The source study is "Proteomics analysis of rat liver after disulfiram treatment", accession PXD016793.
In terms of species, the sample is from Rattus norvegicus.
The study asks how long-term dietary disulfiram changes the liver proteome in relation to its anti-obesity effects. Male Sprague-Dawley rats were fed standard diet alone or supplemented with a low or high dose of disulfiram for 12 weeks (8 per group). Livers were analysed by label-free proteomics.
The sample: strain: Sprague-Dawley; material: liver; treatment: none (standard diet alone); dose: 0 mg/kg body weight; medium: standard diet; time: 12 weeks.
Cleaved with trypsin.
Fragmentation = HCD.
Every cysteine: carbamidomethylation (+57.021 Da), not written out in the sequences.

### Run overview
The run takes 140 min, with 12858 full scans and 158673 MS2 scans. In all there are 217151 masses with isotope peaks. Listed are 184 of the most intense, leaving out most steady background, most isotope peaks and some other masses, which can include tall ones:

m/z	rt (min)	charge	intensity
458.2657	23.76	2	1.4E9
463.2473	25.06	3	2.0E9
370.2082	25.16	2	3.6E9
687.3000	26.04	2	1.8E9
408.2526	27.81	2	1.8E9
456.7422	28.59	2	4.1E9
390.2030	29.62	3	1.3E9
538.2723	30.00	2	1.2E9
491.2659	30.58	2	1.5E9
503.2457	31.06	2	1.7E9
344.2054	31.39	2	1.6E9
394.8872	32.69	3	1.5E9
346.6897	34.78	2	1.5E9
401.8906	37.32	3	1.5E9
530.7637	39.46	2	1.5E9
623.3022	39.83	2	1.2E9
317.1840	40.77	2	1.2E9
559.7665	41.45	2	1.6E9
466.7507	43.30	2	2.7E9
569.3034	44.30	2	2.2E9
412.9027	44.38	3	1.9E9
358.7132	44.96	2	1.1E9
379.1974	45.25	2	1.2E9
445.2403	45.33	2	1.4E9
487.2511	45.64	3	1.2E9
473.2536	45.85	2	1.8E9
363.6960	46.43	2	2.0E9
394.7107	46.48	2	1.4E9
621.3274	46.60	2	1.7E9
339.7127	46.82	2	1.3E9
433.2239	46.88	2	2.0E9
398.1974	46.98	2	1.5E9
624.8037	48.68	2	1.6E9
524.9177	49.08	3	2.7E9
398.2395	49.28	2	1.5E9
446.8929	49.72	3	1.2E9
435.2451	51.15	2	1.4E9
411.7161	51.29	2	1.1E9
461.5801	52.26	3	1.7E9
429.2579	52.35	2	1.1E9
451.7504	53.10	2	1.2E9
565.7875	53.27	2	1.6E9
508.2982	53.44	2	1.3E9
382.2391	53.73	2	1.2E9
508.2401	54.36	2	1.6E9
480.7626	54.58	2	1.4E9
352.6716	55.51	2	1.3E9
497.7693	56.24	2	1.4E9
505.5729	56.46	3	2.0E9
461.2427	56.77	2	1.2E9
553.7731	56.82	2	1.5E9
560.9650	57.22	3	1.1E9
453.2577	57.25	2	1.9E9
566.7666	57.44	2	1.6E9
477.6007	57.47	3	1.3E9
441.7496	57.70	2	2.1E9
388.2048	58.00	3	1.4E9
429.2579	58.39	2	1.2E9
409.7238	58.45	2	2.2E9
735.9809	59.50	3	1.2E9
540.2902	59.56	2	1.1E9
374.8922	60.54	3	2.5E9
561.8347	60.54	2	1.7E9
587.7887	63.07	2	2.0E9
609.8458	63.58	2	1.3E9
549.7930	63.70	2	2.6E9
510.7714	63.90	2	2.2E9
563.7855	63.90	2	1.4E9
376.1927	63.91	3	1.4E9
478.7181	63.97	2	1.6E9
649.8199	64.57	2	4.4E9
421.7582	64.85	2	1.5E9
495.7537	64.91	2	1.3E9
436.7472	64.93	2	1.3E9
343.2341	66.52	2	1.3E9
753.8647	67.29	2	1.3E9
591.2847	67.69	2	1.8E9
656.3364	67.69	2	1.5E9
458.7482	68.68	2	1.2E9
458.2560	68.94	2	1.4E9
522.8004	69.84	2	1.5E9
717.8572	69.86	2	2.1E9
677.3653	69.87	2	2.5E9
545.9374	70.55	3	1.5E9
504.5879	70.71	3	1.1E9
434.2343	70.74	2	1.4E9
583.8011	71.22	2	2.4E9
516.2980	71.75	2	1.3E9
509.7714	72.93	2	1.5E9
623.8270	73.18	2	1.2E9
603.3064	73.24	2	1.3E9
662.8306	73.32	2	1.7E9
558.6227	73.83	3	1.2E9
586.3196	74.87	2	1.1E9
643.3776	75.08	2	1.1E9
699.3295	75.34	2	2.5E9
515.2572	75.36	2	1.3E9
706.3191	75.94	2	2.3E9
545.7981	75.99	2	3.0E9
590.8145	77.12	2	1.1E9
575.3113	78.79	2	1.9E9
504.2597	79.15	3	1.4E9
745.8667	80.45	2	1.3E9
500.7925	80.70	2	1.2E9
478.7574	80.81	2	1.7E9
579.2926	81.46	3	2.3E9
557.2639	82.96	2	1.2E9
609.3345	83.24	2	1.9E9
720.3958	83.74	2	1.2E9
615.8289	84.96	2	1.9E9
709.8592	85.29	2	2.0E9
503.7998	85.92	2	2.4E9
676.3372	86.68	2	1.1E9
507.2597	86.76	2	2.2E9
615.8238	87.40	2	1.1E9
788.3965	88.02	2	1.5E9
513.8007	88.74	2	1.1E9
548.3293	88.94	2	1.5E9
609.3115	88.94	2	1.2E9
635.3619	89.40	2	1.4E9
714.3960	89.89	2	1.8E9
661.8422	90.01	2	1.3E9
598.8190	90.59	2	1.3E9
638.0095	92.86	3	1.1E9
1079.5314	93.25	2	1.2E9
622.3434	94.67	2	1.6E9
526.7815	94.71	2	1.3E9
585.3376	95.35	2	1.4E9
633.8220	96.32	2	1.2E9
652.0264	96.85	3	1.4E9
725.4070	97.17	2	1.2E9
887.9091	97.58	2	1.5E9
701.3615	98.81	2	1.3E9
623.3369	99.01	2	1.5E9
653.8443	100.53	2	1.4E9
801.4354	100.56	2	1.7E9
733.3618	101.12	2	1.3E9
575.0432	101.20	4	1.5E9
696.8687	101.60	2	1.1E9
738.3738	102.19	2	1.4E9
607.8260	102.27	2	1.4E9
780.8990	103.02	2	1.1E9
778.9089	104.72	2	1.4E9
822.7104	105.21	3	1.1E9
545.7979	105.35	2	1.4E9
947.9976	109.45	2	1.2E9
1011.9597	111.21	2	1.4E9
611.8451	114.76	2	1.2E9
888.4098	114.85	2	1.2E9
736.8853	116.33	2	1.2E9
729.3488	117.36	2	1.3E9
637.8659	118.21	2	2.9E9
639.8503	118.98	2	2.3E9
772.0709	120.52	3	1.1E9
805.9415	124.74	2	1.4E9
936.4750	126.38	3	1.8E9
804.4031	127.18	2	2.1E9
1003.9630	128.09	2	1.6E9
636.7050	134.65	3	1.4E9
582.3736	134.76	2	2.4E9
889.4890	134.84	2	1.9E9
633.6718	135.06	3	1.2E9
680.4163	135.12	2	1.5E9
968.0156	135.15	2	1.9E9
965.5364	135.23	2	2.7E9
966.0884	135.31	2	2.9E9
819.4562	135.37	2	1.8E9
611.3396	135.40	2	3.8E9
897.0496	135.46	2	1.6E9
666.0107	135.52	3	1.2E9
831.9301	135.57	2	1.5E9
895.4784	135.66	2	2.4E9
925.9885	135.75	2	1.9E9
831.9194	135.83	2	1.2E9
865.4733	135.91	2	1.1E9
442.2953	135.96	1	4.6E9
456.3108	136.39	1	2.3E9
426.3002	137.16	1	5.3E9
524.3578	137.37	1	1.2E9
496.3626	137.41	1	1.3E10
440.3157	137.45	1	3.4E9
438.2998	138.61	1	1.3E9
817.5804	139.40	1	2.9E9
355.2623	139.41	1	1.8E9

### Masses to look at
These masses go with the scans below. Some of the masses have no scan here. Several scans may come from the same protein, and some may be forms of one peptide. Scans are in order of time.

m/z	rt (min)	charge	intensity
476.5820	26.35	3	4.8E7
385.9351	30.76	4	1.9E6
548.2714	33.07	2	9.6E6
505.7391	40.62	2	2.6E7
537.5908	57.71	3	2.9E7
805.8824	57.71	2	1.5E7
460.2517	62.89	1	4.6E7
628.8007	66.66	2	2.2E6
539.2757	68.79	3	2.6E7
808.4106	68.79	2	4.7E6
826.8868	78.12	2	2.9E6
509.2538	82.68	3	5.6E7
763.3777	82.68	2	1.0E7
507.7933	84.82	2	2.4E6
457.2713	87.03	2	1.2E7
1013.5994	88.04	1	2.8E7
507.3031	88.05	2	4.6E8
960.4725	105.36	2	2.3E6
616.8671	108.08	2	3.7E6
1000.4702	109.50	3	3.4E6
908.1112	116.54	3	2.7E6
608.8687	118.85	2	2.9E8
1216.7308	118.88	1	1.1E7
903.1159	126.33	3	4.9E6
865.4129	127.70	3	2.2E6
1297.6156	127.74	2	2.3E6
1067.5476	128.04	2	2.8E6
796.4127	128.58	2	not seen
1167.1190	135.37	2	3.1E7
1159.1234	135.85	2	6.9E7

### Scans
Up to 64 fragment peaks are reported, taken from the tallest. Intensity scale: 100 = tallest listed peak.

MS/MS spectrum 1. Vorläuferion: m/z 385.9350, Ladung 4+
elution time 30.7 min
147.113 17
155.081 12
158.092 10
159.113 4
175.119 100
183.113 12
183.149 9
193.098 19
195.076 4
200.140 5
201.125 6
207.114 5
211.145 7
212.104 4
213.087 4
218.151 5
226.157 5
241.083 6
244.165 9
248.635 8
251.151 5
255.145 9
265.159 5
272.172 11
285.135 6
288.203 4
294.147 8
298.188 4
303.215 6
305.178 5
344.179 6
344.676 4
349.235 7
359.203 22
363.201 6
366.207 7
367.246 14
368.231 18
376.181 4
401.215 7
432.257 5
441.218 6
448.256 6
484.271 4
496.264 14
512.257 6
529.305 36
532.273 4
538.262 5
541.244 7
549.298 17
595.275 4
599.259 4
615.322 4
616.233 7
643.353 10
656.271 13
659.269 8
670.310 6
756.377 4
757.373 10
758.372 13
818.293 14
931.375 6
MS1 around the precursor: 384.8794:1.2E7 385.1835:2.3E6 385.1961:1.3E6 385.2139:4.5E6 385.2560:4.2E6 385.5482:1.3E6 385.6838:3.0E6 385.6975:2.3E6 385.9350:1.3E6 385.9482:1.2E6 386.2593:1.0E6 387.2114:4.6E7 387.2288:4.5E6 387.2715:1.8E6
Ion assignments: y1 175.119, y3 359.203, y4 496.264, y2 272.172, y1-NH3 158.092, y2-NH3 255.145, y4(2+) 248.635, b8 931.375, y5(2+) 305.178, a2 200.140
Proposed sequence: LNRDDDSDLHSPR isolated at M+1
Match probability: 90%
Next best: none in contention

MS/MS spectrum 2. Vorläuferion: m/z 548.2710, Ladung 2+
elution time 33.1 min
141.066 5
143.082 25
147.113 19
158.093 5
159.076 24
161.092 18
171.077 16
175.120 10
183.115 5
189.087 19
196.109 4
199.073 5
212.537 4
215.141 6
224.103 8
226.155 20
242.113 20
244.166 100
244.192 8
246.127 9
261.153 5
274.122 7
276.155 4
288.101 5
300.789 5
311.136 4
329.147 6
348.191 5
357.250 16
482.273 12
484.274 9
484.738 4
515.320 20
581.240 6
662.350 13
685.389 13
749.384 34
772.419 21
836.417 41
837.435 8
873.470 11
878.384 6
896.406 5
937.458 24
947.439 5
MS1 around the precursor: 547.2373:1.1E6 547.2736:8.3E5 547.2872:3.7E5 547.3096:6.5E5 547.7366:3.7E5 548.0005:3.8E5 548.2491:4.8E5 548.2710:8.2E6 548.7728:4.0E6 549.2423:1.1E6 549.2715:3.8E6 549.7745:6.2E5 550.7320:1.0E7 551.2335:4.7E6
Ion assignments: y2 244.166, y8 836.417, y7 749.384, y9 937.458, b2 159.076, y8-CH4SO 772.419, b3-H2O 242.113, y2-H2O 226.155, y5 515.320, y1 147.113, ST internal 189.087, ST-CO internal 161.092, y3 357.250, ST-H2O internal 171.077, y6 662.350, y7-CH4SO 685.389, y9-CH4SO 873.470, b4-H2O 329.147, TL internal 215.141, b2-H2O 141.066
Proposed sequence: ASTSSM[+15.9949]GTLPK
Match probability: 99%
Next best: none in contention

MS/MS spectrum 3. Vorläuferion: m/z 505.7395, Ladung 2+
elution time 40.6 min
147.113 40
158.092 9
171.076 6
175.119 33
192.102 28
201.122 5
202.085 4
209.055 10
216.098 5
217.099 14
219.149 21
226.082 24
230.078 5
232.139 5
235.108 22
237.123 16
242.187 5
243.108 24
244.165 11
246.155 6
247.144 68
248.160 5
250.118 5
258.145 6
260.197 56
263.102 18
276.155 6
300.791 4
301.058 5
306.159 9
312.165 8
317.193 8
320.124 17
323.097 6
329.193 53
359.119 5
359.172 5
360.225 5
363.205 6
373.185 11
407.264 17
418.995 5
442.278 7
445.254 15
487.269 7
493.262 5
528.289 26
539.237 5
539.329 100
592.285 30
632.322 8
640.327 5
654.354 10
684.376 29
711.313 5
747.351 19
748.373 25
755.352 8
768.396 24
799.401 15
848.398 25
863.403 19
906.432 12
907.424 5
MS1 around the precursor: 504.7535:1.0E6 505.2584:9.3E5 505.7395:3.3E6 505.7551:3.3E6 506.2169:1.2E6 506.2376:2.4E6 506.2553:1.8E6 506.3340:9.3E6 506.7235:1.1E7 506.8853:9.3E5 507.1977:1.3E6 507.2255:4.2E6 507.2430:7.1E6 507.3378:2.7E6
Ion assignments: y1 175.119, y5 592.285, y7-CH4SO 684.376, y5-CH4SO 528.289, y7 748.373, a2 235.108, y8 863.403, b2 263.102, b3 320.124, y8-CH4SO 799.401, y4 445.254, y1-NH3 158.092, y3 317.193, y2 246.155
Proposed sequence: FDGVM[+15.9949]QAAR
Match probability: 99%
Next best: none in contention
Likely co-fragmented peptide: NQNDPLPGR, 2+, precursor 505.76. Ions: y2 232.139, b2 243.108, y3 329.193, y4 442.278, y5 539.329, y6 654.354, y7 768.396

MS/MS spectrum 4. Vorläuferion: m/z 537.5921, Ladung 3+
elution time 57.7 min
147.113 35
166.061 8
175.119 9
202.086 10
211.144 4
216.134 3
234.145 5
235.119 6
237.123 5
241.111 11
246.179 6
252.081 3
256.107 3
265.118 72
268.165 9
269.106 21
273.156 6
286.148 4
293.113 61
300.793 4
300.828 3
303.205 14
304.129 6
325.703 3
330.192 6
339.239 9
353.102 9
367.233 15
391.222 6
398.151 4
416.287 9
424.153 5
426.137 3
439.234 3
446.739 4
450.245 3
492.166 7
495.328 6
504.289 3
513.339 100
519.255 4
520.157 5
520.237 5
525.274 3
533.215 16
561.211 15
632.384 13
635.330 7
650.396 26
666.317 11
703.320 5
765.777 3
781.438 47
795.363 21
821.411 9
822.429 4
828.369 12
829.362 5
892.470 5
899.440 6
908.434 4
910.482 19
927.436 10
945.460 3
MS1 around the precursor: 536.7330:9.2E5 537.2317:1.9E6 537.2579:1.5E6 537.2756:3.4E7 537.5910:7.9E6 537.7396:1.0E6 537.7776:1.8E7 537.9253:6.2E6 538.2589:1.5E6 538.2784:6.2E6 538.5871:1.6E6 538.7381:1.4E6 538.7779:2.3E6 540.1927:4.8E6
Ion assignments: y6 795.363, y5 666.317, b8-H2O 927.436, y1 175.119, b6 703.320, y2-NH3 286.148, y3 450.245, b4-NH3 439.234
Proposed sequence: KNVNCSIEESFQR
Match probability: 90%
Next best: none in contention
Likely co-fragmented peptide: YEMHPLGVK, 2+, precursor 537.28. Ions: y1 147.113, y2 246.179, b2 293.113, y4 416.287, b3 424.153, y5 513.339, b4 561.211, y6 650.396, y7 781.438, b7 828.369, y8 910.482

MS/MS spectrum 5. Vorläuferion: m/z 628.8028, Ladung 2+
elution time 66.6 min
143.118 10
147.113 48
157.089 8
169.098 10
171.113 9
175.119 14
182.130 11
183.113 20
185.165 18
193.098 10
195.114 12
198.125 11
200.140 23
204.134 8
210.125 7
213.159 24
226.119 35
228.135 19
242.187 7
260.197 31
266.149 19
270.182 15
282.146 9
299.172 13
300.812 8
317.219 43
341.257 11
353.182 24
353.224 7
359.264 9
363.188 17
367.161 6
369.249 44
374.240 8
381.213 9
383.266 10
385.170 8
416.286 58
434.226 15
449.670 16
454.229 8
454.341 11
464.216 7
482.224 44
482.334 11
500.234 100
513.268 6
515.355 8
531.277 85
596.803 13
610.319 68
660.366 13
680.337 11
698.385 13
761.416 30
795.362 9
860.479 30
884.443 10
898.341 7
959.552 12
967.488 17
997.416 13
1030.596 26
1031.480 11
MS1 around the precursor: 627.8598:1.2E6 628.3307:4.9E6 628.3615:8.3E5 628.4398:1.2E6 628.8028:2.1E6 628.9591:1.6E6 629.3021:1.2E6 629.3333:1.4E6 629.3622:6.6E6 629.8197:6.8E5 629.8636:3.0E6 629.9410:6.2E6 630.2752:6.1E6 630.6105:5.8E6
Ion assignments: y1 147.113, b2 226.119, y2 260.197, y9-CH4SO 967.488, b8(2+) 449.670, y6 698.385, b9 997.416, p-CH4SO(2+) 596.803, y9 1031.480, y3-H2O 341.257, a2 198.125, y8 884.443, y3 359.264, b8 898.341, y2-H2O 242.187
Proposed sequence: PQM[+15.9949]ADHSDVLK
Match probability: 99%
Next best: none in contention

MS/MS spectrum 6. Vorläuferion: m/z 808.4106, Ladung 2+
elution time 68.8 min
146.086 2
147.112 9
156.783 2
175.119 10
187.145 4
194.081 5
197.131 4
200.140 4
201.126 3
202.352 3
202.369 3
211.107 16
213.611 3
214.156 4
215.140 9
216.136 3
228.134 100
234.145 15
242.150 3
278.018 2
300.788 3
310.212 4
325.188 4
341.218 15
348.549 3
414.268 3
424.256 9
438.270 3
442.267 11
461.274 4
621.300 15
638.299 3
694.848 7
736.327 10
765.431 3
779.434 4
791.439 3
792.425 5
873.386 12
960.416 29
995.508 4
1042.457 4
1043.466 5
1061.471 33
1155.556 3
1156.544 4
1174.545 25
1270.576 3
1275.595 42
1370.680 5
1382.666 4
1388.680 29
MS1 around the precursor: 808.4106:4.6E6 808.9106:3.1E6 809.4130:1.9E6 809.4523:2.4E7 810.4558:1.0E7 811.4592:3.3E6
Ion assignments: b2 228.134, y12 1275.595, y10 1061.471, y9 960.416, y13 1388.680, y11 1174.545, b2-NH3 211.107, b3 341.218, y6 621.300, y2 234.145, y8 873.386, b4 442.267, y7 736.327, b4-H2O 424.256, IT internal 215.140, y1 147.112, y13(2+) 694.848, y10-H2O 1043.466, y13-H2O 1370.680, b13 1382.666, y11-H2O 1156.544, b9 995.508, QI-CO internal 214.156, y5 461.274, IT-CO internal 187.145, a2 200.140, QI internal 242.150, y12(2+) 638.299, y2-H2O 216.136, a4 414.268, b10 1155.556
Proposed sequence: VQITLTSHDCGGLSK
Match probability: 99%
Next best: none in contention

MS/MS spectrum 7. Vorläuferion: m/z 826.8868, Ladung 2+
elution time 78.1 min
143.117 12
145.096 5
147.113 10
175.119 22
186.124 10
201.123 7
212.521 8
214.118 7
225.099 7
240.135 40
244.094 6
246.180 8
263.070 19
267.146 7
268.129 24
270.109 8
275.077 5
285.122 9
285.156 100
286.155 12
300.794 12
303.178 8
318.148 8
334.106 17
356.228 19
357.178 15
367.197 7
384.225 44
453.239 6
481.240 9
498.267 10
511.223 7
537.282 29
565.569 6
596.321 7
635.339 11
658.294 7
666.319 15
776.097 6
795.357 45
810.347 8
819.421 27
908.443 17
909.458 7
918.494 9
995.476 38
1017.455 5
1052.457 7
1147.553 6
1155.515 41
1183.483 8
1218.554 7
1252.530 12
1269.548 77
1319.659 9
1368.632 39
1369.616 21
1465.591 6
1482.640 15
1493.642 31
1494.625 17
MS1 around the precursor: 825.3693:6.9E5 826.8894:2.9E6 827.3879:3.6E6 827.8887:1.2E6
Against scan 4, this peptide measures about 42.00 Da heavier. Shared peaks include that scan's y1, y5 and y6.
Ion assignments: b2 285.156, y10 1269.548, y6 795.357, b3 384.225, y9 1155.515, y11 1368.632, y8 995.476, y4 537.282, b2-NH3 268.129, y1 175.119, a3 356.228, y7 908.443, y5 666.319, y12 1482.640, a1 143.117, y10-NH3 1252.530, y2-NH3 286.155, NV-CO internal 186.124, b4 498.267, b4-NH3 481.240, y2 303.178, b2-H2O 267.146, NV internal 214.118, b5 658.294, b3-NH3 367.197, SI internal 201.123
Proposed sequence: K[+42.0106]NVNCSIEESFQR
Match probability: 70%
Next best: [+42.0106]-KNVNCSIEESFQR - 15%

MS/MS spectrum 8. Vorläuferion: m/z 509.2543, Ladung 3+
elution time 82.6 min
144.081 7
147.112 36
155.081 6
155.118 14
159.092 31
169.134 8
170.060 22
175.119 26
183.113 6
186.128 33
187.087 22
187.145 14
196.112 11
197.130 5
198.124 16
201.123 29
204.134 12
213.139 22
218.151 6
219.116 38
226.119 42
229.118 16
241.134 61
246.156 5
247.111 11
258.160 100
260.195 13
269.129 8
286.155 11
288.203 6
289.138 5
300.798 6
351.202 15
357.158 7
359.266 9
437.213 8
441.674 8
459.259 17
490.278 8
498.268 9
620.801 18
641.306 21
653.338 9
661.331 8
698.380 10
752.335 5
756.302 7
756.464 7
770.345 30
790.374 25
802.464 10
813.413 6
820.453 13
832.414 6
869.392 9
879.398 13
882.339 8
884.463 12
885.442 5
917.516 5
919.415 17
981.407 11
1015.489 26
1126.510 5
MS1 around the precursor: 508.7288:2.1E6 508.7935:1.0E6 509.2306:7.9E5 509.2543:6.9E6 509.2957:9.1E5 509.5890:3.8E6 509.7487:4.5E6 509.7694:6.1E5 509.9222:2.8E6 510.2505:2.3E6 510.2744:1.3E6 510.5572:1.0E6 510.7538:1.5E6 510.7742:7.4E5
Relative to scan 5, this peptide measures about 269.15 Da heavier. Recurring here: scan 5's y1, y2, y3 and y6.
Ion assignments: a2 258.160, y1 147.112, imm(W) 159.092, y9 1015.489, y11(2+) 620.801, y2 260.195, b2 286.155, y6 698.380, y3 359.266, y12-H2O(2+) 661.331, PQM internal 357.158, y7 813.413, y10-NH3 1126.510
Proposed sequence: WVPQMADHSDVLK
Match probability: 99%
Next best: none in contention
Likely co-fragmented peptide: VEEYFFGK, 2+, precursor 509.75. Ions: y2 204.134, b2 229.118, y3 351.202, y4 498.268, y6 790.374, y7 919.415

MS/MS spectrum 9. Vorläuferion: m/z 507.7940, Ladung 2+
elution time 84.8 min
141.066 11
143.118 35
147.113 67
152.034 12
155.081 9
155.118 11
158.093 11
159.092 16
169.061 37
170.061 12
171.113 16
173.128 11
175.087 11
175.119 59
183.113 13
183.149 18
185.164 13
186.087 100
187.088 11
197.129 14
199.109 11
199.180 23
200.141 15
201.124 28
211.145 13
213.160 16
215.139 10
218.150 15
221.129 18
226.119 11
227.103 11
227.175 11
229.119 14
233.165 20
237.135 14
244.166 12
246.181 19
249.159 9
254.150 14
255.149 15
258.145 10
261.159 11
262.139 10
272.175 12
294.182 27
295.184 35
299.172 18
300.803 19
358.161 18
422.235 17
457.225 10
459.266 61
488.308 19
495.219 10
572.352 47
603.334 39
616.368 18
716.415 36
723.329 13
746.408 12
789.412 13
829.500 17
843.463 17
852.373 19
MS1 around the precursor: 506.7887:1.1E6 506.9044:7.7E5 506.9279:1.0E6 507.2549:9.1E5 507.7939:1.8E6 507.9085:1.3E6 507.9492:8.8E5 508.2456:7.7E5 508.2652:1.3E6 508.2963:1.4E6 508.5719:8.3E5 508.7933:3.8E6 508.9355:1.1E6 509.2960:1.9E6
Ion assignments: b2 186.087, y1 147.113, y5 603.334, b2-NH3 169.061, y6 716.415, y4 488.308, y2 246.181, b3 299.172, N[+0.9840]LE internal 358.161, y7 829.500, a2 158.093, b2 13C 187.088
Proposed sequence: GQILN[+0.9840]LEVK
Match probability: 99%
Next best: none in contention

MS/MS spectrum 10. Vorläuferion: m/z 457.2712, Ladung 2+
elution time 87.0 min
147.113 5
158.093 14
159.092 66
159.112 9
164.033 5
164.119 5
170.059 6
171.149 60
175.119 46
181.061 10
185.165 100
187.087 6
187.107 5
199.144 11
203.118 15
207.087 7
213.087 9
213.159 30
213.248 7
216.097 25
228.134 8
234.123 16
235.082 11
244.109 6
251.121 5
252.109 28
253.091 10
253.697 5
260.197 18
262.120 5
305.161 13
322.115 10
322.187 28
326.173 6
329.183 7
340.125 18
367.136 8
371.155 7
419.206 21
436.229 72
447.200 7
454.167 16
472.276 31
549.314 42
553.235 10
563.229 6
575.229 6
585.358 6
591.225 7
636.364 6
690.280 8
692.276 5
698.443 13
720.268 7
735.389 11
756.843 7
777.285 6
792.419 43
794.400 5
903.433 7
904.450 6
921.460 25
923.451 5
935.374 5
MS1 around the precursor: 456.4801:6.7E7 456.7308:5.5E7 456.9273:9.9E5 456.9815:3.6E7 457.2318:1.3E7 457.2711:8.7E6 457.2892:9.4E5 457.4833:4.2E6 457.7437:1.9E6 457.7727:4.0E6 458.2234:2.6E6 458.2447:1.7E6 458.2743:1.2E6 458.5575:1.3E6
Ion assignments: y4 472.276, b2 216.097, y2 260.197, y6 698.443, b3 329.183, y5 585.358, y1 147.113
Proposed sequence: SQLIPDLK
Match probability: 90%
Next best: none in contention
Likely co-fragmented peptide: IVVSDHNHEGWLNFR, 4+, precursor 456.48. Ions: y1 175.119, b2 213.159, y2 322.187, y3 436.229, y4 549.314, y5 735.389, y6 792.419, y7 921.460

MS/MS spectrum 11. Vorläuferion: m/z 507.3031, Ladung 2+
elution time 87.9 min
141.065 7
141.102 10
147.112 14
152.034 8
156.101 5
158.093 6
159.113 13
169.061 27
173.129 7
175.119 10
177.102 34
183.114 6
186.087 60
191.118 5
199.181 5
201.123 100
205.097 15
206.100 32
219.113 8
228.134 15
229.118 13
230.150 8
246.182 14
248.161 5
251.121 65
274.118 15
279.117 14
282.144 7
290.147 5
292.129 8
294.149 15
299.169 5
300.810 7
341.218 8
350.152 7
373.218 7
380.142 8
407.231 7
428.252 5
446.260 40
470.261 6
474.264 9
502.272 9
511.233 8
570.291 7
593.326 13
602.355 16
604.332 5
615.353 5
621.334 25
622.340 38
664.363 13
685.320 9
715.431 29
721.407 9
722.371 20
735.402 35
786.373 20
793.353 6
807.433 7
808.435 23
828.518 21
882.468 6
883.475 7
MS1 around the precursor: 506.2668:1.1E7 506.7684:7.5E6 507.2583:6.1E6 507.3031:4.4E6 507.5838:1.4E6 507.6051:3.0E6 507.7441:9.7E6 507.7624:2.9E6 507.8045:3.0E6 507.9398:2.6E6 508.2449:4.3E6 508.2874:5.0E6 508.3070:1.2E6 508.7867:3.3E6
Against scan 9, the neutral mass is about 0.98 Da lighter. The peaks in common include that scan's b2, b3, y1 and y2. Moved by the same mass: scan 9's y5 to 602.355, y6 to 715.431, y7 to 828.518.
Ion assignments: b2 186.087, y6 715.431, b2-NH3 169.061, y7 828.518, y5 602.355, y1 147.112, y2 246.182, b3-NH3 282.144, a2 158.093, b3 299.169
Proposed sequence: GQILNLEVK
Match probability: 99%
Next best: none in contention
Likely co-fragmented peptide: MFAAFPTTK, 2+, precursor 507.26. Ions: y2 248.161, b2 279.117, b3 350.152, y4 446.260, y5 593.326, y6 664.363, y7 735.402, y8 882.468

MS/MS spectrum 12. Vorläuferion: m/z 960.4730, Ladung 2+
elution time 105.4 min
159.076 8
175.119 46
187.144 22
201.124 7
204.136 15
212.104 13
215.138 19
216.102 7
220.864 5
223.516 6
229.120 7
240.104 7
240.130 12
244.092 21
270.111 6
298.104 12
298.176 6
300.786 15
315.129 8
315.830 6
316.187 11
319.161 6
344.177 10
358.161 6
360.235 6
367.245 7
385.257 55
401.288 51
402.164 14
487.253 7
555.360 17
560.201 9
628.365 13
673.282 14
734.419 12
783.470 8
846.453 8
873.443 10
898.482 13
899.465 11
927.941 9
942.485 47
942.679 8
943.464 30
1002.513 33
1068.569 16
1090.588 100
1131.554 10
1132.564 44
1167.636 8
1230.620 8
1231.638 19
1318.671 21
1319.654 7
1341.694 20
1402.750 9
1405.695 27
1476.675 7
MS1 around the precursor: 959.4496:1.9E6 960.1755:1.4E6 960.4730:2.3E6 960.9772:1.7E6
Ion assignments: y3 385.257, y1 175.119, y10 1132.564, y13 1405.695, y12 1318.671, y13-CH4SO 1341.694, y11 1231.638, y5 555.360, y10-CH4SO 1068.569, b4 402.164, y8 898.482, y11-CH4SO 1167.636, AQD internal 315.129, b2 159.076, y7 783.470, y3-H2O 367.245, b3-NH3 270.111
Proposed sequence: SAQDLSSVSM[+15.9949]DEVGIPLR
Match probability: 99%
Next best: none in contention

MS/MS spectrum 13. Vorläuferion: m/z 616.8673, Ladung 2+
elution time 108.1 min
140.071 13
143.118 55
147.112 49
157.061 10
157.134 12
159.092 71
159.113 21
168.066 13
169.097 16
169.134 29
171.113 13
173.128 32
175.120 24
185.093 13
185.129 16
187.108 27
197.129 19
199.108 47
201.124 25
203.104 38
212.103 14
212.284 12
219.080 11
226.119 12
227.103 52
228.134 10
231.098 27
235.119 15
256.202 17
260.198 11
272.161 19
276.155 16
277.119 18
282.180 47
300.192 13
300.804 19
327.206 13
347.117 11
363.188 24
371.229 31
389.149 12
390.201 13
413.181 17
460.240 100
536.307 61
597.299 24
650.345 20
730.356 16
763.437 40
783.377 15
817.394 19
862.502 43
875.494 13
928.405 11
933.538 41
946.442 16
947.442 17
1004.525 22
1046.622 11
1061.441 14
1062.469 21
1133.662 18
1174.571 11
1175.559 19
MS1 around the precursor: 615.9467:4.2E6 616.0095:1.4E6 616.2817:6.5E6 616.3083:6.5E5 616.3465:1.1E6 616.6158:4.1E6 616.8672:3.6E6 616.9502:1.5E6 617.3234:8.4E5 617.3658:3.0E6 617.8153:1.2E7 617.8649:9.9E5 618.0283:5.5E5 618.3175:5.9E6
Ion assignments: y4 536.307, y1 147.112, b3-H2O 282.180, y7 862.502, y8 933.538, y6 763.437, b4 371.229, b2 187.108, a2 159.113, y5 650.345, SLA internal 272.161, y10 1133.662, b2-H2O 169.097, b3 300.192, P[+15.9949]YI internal 390.201, y2 260.198, y9 1046.622
Proposed sequence: VSLAVLNP[+15.9949]YIK
Match probability: 75%
Next best: none in contention

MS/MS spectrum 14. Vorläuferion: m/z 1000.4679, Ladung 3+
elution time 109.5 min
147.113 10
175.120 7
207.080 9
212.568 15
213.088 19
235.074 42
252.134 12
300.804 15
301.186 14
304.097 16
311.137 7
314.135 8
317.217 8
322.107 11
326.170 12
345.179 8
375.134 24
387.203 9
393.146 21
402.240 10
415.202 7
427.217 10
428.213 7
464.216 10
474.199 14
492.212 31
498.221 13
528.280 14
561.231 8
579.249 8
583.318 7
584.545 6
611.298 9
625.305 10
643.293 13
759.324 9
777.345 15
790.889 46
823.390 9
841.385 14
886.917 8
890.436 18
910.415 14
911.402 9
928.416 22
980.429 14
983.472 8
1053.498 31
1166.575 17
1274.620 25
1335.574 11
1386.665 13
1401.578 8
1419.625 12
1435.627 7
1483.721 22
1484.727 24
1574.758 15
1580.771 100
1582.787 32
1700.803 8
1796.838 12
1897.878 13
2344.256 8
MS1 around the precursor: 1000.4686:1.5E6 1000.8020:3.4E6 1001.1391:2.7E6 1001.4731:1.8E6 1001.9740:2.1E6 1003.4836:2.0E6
Ion assignments: y14 1580.771, y14(2+) 790.889, b2 235.074, b5 492.212, y9 1053.498, b4-H2O 375.134, y13 13C 1484.727, y13 1483.721, b4 393.146, PD internal 213.088, y8 890.436, y10 1166.575, b3-H2O 304.097, b8 777.345, b5-H2O 474.199, PPGYI internal 528.280, y12 1386.665, y17 1897.878, PDITSE internal 643.293, y16 1796.838, PDI internal 326.170, PPG internal 252.134, b14 1419.625, b3 322.107, TPDI internal 427.217, y1 147.113, a5 464.216, b8-H2O 759.324, a2 207.080, b6-H2O 561.231, TPD internal 314.135, SSAV internal 345.179, b6 579.249, y3 317.217, b5-CH4SO 428.213
Proposed sequence: M[+15.9949]SSAVSPTPDITSEPPGYIYSSDFHAVK
Match probability: 99%
Next best: none in contention

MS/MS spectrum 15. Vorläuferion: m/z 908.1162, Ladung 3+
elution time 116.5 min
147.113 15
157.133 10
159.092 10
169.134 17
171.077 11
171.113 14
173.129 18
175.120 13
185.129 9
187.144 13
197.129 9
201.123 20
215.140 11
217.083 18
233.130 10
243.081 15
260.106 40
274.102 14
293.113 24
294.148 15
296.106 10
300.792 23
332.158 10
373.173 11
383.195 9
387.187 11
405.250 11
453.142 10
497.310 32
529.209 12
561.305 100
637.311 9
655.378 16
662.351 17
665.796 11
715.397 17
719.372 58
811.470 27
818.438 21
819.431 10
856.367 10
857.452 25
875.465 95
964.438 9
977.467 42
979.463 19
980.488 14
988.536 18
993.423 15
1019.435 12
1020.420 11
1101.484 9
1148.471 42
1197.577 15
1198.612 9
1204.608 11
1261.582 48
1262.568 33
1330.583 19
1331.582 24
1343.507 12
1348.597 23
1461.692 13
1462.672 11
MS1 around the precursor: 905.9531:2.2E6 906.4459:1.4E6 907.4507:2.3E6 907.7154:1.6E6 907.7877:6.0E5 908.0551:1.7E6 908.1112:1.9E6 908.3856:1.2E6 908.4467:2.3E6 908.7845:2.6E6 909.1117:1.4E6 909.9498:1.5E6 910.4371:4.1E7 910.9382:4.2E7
Ion assignments: y5 561.305, y9 875.465, y7 719.372, b9 1148.471, y5-CH4SO 497.310, y9-CH4SO 811.470, y9-H2O 857.452, b11-NH3 1331.582, YE internal 293.113, b11 1348.597, y8 818.438, IS internal 201.123, b11-H2O 1330.583, DT internal 217.083, y10 988.536, IS-CO internal 173.129, y6 662.351, y7-CH4SO 655.378, y2 294.148, y1 147.113, GDT internal 274.102, LG internal 171.113, TI-CO internal 187.144, b12 1461.692, b8 1019.435, LGDT internal 387.187, TI internal 215.140, b3 405.250, SLGD internal 373.173, b11-H2O(2+) 665.796, y12 1204.608, b7 856.367, CYE internal 453.142, TI-H2O internal 197.129
Proposed sequence: KLYSM[+15.9949]GCYEISLGDTIGVGTPGLM[+15.9949]K
Match probability: 90%
Next best: none in contention

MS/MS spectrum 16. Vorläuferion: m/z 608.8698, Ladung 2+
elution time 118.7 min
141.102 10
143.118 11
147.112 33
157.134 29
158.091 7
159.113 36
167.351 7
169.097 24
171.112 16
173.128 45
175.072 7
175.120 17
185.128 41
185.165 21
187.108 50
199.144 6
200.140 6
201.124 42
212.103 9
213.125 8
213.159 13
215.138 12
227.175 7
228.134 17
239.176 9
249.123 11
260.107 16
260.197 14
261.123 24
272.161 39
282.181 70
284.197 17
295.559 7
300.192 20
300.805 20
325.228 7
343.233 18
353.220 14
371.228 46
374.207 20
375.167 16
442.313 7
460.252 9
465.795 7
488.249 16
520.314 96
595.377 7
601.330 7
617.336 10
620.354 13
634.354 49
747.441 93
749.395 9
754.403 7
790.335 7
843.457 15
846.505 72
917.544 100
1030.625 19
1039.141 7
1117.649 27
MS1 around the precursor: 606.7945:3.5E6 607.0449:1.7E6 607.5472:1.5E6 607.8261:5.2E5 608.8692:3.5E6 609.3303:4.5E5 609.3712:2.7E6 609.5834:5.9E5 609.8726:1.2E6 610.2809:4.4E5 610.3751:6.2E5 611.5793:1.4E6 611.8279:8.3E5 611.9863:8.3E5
Ion assignments: y8 917.544, y4 520.314, y6 747.441, y7 846.505, b3-H2O 282.181, b2 187.108, y5 634.354, b4 371.228, SL-CO internal 173.128, SL internal 201.124, LA internal 185.128, SLA internal 272.161, a2 159.113, y1 147.112, LA-CO internal 157.134, y10 1117.649, b2-H2O 169.097, PY internal 261.123, VL-CO internal 185.165, PYI internal 374.207, b3 300.192, y9 1030.625, a4 343.233, LN internal 228.134, LAV internal 284.197, LNPY internal 488.249, NPY internal 375.167, AV internal 171.112, b4-H2O 353.220, y2 260.197, VL internal 213.159, AV-CO internal 143.118, y5-NH3 617.336, NP internal 212.103, LN-CO internal 200.140
Proposed sequence: VSLAVLNPYIK
Match probability: 99%
Next best: none in contention

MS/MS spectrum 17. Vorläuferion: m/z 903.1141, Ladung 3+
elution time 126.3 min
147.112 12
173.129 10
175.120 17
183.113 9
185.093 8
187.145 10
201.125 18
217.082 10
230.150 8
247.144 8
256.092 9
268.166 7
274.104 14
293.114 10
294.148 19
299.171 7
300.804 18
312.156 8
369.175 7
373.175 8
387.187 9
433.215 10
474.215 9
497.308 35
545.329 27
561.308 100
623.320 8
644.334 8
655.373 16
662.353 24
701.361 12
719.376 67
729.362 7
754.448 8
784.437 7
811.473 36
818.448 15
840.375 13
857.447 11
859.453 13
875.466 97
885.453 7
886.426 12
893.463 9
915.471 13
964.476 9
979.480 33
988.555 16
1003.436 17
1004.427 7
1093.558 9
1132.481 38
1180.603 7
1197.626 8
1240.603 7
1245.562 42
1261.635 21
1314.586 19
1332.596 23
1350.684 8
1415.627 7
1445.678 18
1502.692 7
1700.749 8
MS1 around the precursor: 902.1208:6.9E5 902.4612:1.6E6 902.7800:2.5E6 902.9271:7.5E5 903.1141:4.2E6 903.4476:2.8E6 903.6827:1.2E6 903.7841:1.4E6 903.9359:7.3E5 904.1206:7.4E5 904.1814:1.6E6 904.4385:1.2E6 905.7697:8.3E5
Ion assignments: y5 561.308, y9 875.466, y7 719.376, b10 1245.562, b9 1132.481, y9-CH4SO 811.473, y5-CH4SO 497.308, y6 662.353, b11 1332.596, y13 1261.635, b11-H2O 1314.586, y2 294.148, IS internal 201.125, b12 1445.678, b8 1003.436, y10 988.555, y7-CH4SO 655.373, y8 818.448, GDT internal 274.104, b7 840.375, y7-H2O 701.361, y1 147.112, y9-H2O 857.447, DT internal 217.082, YE internal 293.114, IS-CO internal 173.129, LGDT internal 387.187, IS-H2O internal 183.113, GDT-H2O internal 256.092, b15-H2O 1700.749, y8-CH4SO 754.448, b5 623.320, y2-CH4SO 230.150, b13 1502.692, PGL internal 268.166
Proposed sequence: KLYSMGCYEISLGDTIGVGTPGLM[+15.9949]K isolated at M+1
Match probability: 95%
Next best: none in contention

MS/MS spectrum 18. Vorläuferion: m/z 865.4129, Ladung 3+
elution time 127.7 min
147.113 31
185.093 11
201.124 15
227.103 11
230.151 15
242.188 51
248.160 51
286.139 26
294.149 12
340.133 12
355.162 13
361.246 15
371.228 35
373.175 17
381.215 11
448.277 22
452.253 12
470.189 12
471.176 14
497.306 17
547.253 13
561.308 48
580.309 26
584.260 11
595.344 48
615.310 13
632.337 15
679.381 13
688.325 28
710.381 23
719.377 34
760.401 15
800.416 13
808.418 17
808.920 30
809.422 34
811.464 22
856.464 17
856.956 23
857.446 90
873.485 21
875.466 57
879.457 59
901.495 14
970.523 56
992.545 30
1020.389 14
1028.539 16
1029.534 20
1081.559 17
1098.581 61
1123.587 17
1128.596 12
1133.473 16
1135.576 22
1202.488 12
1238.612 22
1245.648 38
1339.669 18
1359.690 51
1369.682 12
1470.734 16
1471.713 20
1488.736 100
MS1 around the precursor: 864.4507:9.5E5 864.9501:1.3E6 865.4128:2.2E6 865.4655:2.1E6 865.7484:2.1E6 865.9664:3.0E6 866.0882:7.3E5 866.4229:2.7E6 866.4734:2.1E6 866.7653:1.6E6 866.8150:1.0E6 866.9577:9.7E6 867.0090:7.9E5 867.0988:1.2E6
Compared with scan 15, the neutral mass is about 128.11 Da lighter. Shared peaks include scan 15's y1, y2, y5, y7 and y9.
Ion assignments: y9 875.466, y5 561.308, y7 719.377, y1 147.113, LGD internal 286.139, y9-CH4SO 811.464, SLGD internal 373.175, y5-CH4SO 497.306, b9 1133.473, y2-CH4SO 230.151, b8 1020.389, b10-H2O 1202.488, y2 294.149
Proposed sequence: LYSM[+15.9949]GCYEISLGDTIGVGTPGLM[+15.9949]K
Match probability: 90%
Next best: none in contention
Likely co-fragmented peptide: IKENFQIFDFSLTK, 2+, precursor 865.47. Ions: b2 242.188, y2 248.160, y3 361.246, b3 371.228, y4 448.277, y5 595.344, b5 632.337, b6 760.401, y7 857.446, b7 873.485, y8 970.523, y9 1098.581, b9 1135.576, y10 1245.648, y11 1359.690, b11 1369.682, y12 1488.736

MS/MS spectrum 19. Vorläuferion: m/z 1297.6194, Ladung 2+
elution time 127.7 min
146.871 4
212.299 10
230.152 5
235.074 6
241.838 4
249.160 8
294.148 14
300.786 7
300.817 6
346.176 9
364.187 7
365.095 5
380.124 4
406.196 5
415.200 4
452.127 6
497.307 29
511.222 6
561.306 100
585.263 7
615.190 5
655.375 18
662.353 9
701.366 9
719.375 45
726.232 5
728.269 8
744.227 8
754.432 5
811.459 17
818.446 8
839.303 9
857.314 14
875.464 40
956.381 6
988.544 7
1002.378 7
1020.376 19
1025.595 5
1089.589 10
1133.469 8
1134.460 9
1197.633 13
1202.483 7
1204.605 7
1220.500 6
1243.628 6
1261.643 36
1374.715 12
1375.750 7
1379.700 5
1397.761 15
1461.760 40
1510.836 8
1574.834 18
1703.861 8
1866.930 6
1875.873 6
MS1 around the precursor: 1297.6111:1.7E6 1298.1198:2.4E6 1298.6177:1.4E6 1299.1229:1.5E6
The same neutral mass as scan 18, at another charge and at about the same time. Shared peaks include scan 18's b8, b9, y2, y5, y7 and y9.
Ion assignments: y5 561.306, y7 719.375, y15 1461.760, y9 875.464, y13 1261.643, y5-CH4SO 497.307, b8 1020.376, y16 1574.834, y7-CH4SO 655.375, y15-CH4SO 1397.761, y2 294.148, y14 1374.715, y11 1089.589, y6 662.353, y7-H2O 701.366, b3-H2O 346.176, y8 818.446, b6 728.269, y16-CH4SO 1510.836, b9 1133.469, a2 249.160, y17 1703.861, y12 1204.605, y10 988.544, b3 364.187, b10-H2O 1202.483, b8-H2O 1002.378, b17 1875.873, b10 1220.500, b8-CH4SO 956.381, y13-H2O 1243.628, SM[+15.9949]GC internal 452.127, b4 511.222, y18 1866.930, SM[+15.9949] internal 235.074, y11-CH4SO 1025.595, M[+15.9949]GC internal 365.095, YEI internal 406.196, PGLM[+15.9949] internal 415.200
Proposed sequence: LYSM[+15.9949]GCYEISLGDTIGVGTPGLM[+15.9949]K
Match probability: 99%
Next best: none in contention

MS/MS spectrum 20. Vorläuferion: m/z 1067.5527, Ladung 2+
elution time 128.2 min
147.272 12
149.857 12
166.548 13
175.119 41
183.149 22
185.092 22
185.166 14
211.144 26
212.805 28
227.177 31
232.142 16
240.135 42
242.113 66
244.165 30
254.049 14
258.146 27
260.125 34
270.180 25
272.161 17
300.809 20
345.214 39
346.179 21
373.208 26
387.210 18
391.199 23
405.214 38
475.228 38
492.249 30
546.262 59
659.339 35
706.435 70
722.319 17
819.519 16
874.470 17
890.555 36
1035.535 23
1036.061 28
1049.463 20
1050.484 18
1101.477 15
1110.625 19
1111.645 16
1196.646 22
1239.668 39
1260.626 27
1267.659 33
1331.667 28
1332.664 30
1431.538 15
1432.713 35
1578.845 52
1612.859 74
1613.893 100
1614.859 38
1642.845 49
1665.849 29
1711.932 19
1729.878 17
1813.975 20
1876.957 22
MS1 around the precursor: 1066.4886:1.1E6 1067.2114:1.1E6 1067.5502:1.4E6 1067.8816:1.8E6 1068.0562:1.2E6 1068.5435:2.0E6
Ion assignments: y5 546.262, y15 1642.845, b2-H2O 240.135, y1 175.119, b3 405.214, y4 475.228, y13 1432.713, y6 659.339, y12 13C 1332.664, b4 492.249, y12 1331.667, b2 258.146, y11 1260.626, y17 1876.957, y3 346.179, b3-H2O 387.210, y16 1729.878, b8 874.470, y2 232.142
Proposed sequence: EKFSPLTANLM[+15.9949]NLLAENGR
Match probability: 99%
Next best: none in contention

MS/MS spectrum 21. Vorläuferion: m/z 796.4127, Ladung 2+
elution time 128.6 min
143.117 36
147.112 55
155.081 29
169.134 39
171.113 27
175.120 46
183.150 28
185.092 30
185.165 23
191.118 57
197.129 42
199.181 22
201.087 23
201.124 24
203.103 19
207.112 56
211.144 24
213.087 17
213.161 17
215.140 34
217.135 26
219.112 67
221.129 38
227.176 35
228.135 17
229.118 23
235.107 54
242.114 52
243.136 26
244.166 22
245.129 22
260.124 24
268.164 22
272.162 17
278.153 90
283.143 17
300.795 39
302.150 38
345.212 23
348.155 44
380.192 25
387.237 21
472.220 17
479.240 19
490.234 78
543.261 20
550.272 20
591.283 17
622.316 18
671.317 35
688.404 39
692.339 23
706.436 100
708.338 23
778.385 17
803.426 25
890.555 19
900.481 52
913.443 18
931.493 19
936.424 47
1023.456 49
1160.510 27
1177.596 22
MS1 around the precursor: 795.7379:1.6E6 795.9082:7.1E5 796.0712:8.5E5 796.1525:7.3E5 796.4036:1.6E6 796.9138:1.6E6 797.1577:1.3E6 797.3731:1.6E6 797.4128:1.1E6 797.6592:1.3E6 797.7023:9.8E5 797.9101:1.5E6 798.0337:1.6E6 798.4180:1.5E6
Ion assignments: y2 278.153, y4 490.234, y1 147.112, y8 900.481, b3 302.150, a2 217.135, y7 803.426, b6 692.339, y10 1177.596, b2 245.129, PGI internal 268.164, y5 591.283, y4-H2O 472.220
Proposed sequence: FPGINYPVLTPN[+0.9840]MK
Match probability: 98%
Next best: none in contention

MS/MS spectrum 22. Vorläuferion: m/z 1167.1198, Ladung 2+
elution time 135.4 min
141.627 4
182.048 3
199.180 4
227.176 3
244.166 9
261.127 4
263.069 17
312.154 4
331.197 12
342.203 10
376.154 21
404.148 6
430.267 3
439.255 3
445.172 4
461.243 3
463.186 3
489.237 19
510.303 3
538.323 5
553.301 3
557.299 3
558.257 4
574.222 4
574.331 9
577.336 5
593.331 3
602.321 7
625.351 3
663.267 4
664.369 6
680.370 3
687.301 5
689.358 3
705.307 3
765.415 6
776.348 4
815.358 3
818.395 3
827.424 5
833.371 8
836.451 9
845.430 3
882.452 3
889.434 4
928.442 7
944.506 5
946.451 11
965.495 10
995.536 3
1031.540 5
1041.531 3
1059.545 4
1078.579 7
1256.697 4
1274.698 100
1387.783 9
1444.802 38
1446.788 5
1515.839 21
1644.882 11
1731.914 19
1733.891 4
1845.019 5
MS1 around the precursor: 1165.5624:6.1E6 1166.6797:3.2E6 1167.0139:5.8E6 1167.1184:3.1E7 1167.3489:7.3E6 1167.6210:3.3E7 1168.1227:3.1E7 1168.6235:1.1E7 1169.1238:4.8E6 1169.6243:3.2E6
Ion assignments: y12 1274.698, y14 1444.802, IDM[+15.9949] internal 376.154, y15 1515.839, b4 489.237, y17 1731.914, DM[+15.9949] internal 263.069, y3 331.197, y16 1644.882, b9 946.451, b3 342.203, y9 965.495, y13 1387.783, a5 574.331, y2 244.166, y8 836.451, y10 1078.579, b5 602.321, b9-H2O 928.442, y6 664.369, y7 765.415, a10 1031.540, y5 577.336, y18 1845.019, b5-CH4SO 538.323, M[+15.9949]L internal 261.127, b10 1059.545, a2 199.180, y12-H2O 1256.697, b8 889.434, y4 430.267, b10-CH4SO 995.536, PVIE internal 439.255, b6-CH4SO 625.351, b6 689.358, DM[+15.9949]LS internal 463.186, b7 818.395, a4 461.243, b2 227.176, b9-CH4SO 882.452, b10-H2O 1041.531
Proposed sequence: LIDM[+15.9949]LSEAGLPVIEATSFVSPK
Match probability: 99%
Next best: none in contention

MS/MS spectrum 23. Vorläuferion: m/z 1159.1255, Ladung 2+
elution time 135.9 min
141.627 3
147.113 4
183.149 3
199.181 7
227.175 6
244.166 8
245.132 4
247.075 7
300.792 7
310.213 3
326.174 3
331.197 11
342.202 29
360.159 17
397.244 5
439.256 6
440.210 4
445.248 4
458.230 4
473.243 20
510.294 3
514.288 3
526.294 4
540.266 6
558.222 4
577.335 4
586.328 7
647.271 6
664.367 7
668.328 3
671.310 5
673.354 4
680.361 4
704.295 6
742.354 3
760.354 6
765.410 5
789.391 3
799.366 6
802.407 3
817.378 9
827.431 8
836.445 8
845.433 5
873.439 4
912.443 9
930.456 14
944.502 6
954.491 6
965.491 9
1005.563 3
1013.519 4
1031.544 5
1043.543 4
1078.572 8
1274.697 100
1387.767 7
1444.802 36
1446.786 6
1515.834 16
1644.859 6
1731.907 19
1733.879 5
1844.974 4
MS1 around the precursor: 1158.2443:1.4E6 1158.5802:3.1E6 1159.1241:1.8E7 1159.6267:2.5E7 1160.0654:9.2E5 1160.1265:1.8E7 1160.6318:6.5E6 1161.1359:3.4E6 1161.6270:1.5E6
Compared with scan 22, the neutral mass is about 15.99 Da lighter. Recurring here: that scan's y9, y10, y12, y13, y14, y15, y16 and y17. Moved by the same mass: scan 22's b4 to 473.243, b5 to 586.328, b6 to 673.354, b7 to 802.407, b8 to 873.439.
Ion assignments: y12 1274.697, y14 1444.802, b3 342.202, b4 473.243, y17 1731.907, IDM internal 360.159, y15 1515.834, b9 930.456, y3 331.197, y9 965.491, b9-H2O 912.443, y2 244.166, y8 836.445, y10 1078.572, y6 664.367, a2 199.181, DM internal 247.075, b5 586.328, y13 1387.767, PVIE internal 439.256, y16 1644.859, b2 227.175, y7 765.410, y18 1844.974, b8 873.439, ML internal 245.132, y5 577.335, b6 673.354, y1 147.113, b10 1043.543, a4 445.248, LPV internal 310.213, b7 802.407, PVIEA internal 510.294
Proposed sequence: LIDMLSEAGLPVIEATSFVSPK
Match probability: 99%
Next best: none in contention

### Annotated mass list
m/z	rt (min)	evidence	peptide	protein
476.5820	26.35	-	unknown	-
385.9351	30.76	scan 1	LNRDDDSDLHSPR isolated at M+1	Sorbs1
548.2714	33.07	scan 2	ASTSSM[+15.9949]GTLPK	Hmgcl
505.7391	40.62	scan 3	FDGVM[+15.9949]QAAR	Hmgcl
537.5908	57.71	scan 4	KNVNCSIEESFQR	Hmgcl
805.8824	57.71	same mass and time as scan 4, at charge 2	KNVNCSIEESFQR	Hmgcl
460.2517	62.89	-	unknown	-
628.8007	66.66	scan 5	PQM[+15.9949]ADHSDVLK	Hmgcl
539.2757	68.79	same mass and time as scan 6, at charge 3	VQITLTSHDCGGLSK	4a-hydroxytetrahydrobiopterin dehydratase (A6KAP8)
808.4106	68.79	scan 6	VQITLTSHDCGGLSK	4a-hydroxytetrahydrobiopterin dehydratase (A6KAP8)
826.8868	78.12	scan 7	K[+42.0106]NVNCSIEESFQR (site uncertain)	Hmgcl
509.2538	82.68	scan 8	WVPQMADHSDVLK	Hmgcl
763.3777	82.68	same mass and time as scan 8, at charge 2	WVPQMADHSDVLK	Hmgcl
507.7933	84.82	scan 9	GQILN[+0.9840]LEVK	Atp5po
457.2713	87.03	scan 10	SQLIPDLK	4a-hydroxytetrahydrobiopterin dehydratase (A6KAP8)
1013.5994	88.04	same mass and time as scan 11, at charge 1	GQILNLEVK	Atp5po
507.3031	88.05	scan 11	GQILNLEVK	Atp5po
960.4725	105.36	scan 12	SAQDLSSVSM[+15.9949]DEVGIPLR	Sorbs1
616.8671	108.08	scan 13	VSLAVLNP[+15.9949]YIK (uncertain)	Atp5po, if the peptide is right
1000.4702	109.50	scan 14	M[+15.9949]SSAVSPTPDITSEPPGYIYSSDFHAVK	a variant or close relative of Sorbs1
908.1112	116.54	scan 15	KLYSM[+15.9949]GCYEISLGDTIGVGTPGLM[+15.9949]K	Hmgcl
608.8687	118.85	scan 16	VSLAVLNPYIK	Atp5po
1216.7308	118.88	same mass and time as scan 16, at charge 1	VSLAVLNPYIK	Atp5po
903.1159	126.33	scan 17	KLYSMGCYEISLGDTIGVGTPGLM[+15.9949]K isolated at M+1	Hmgcl
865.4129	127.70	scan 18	LYSM[+15.9949]GCYEISLGDTIGVGTPGLM[+15.9949]K	Hmgcl
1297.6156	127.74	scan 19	LYSM[+15.9949]GCYEISLGDTIGVGTPGLM[+15.9949]K	Hmgcl
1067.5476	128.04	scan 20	EKFSPLTANLM[+15.9949]NLLAENGR	Atp5po
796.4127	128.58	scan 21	FPGINYPVLTPN[+0.9840]MK	Hmgcl
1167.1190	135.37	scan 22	LIDM[+15.9949]LSEAGLPVIEATSFVSPK	Hmgcl
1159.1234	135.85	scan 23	LIDMLSEAGLPVIEATSFVSPK	Hmgcl

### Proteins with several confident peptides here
- Scans 1, 12 and 14: 3 peptides of Sorbin and SH3 domain containing 1 (Sorbs1, A0ABK0LDC1) or of its close relatives.
- Scans 2, 3, 4, 5, 7, 8, 15, 17, 18, 19, 21, 22 and 23: 9 peptides of Hydroxymethylglutaryl-CoA lyase, mitochondrial (Hmgcl, P97519). These scans cover residues 21-31, 59-93, 98-111, 137-158 and 191-215 of its 325 residues.
- Scans 6 and 10: 2 peptides of 4a-hydroxytetrahydrobiopterin dehydratase (rCG_24178, A6KAP8). These scans cover residues 14-21 and 73-87 of its 103 residues.
- Scans 9, 11, 16 and 20: 3 peptides of ATP synthase peripheral stalk subunit OSCP, mitochondrial (Atp5po, Q06647). These scans cover residues 74-84, 99-117 and 168-176 of its 213 residues. Scan 13 may belong here too.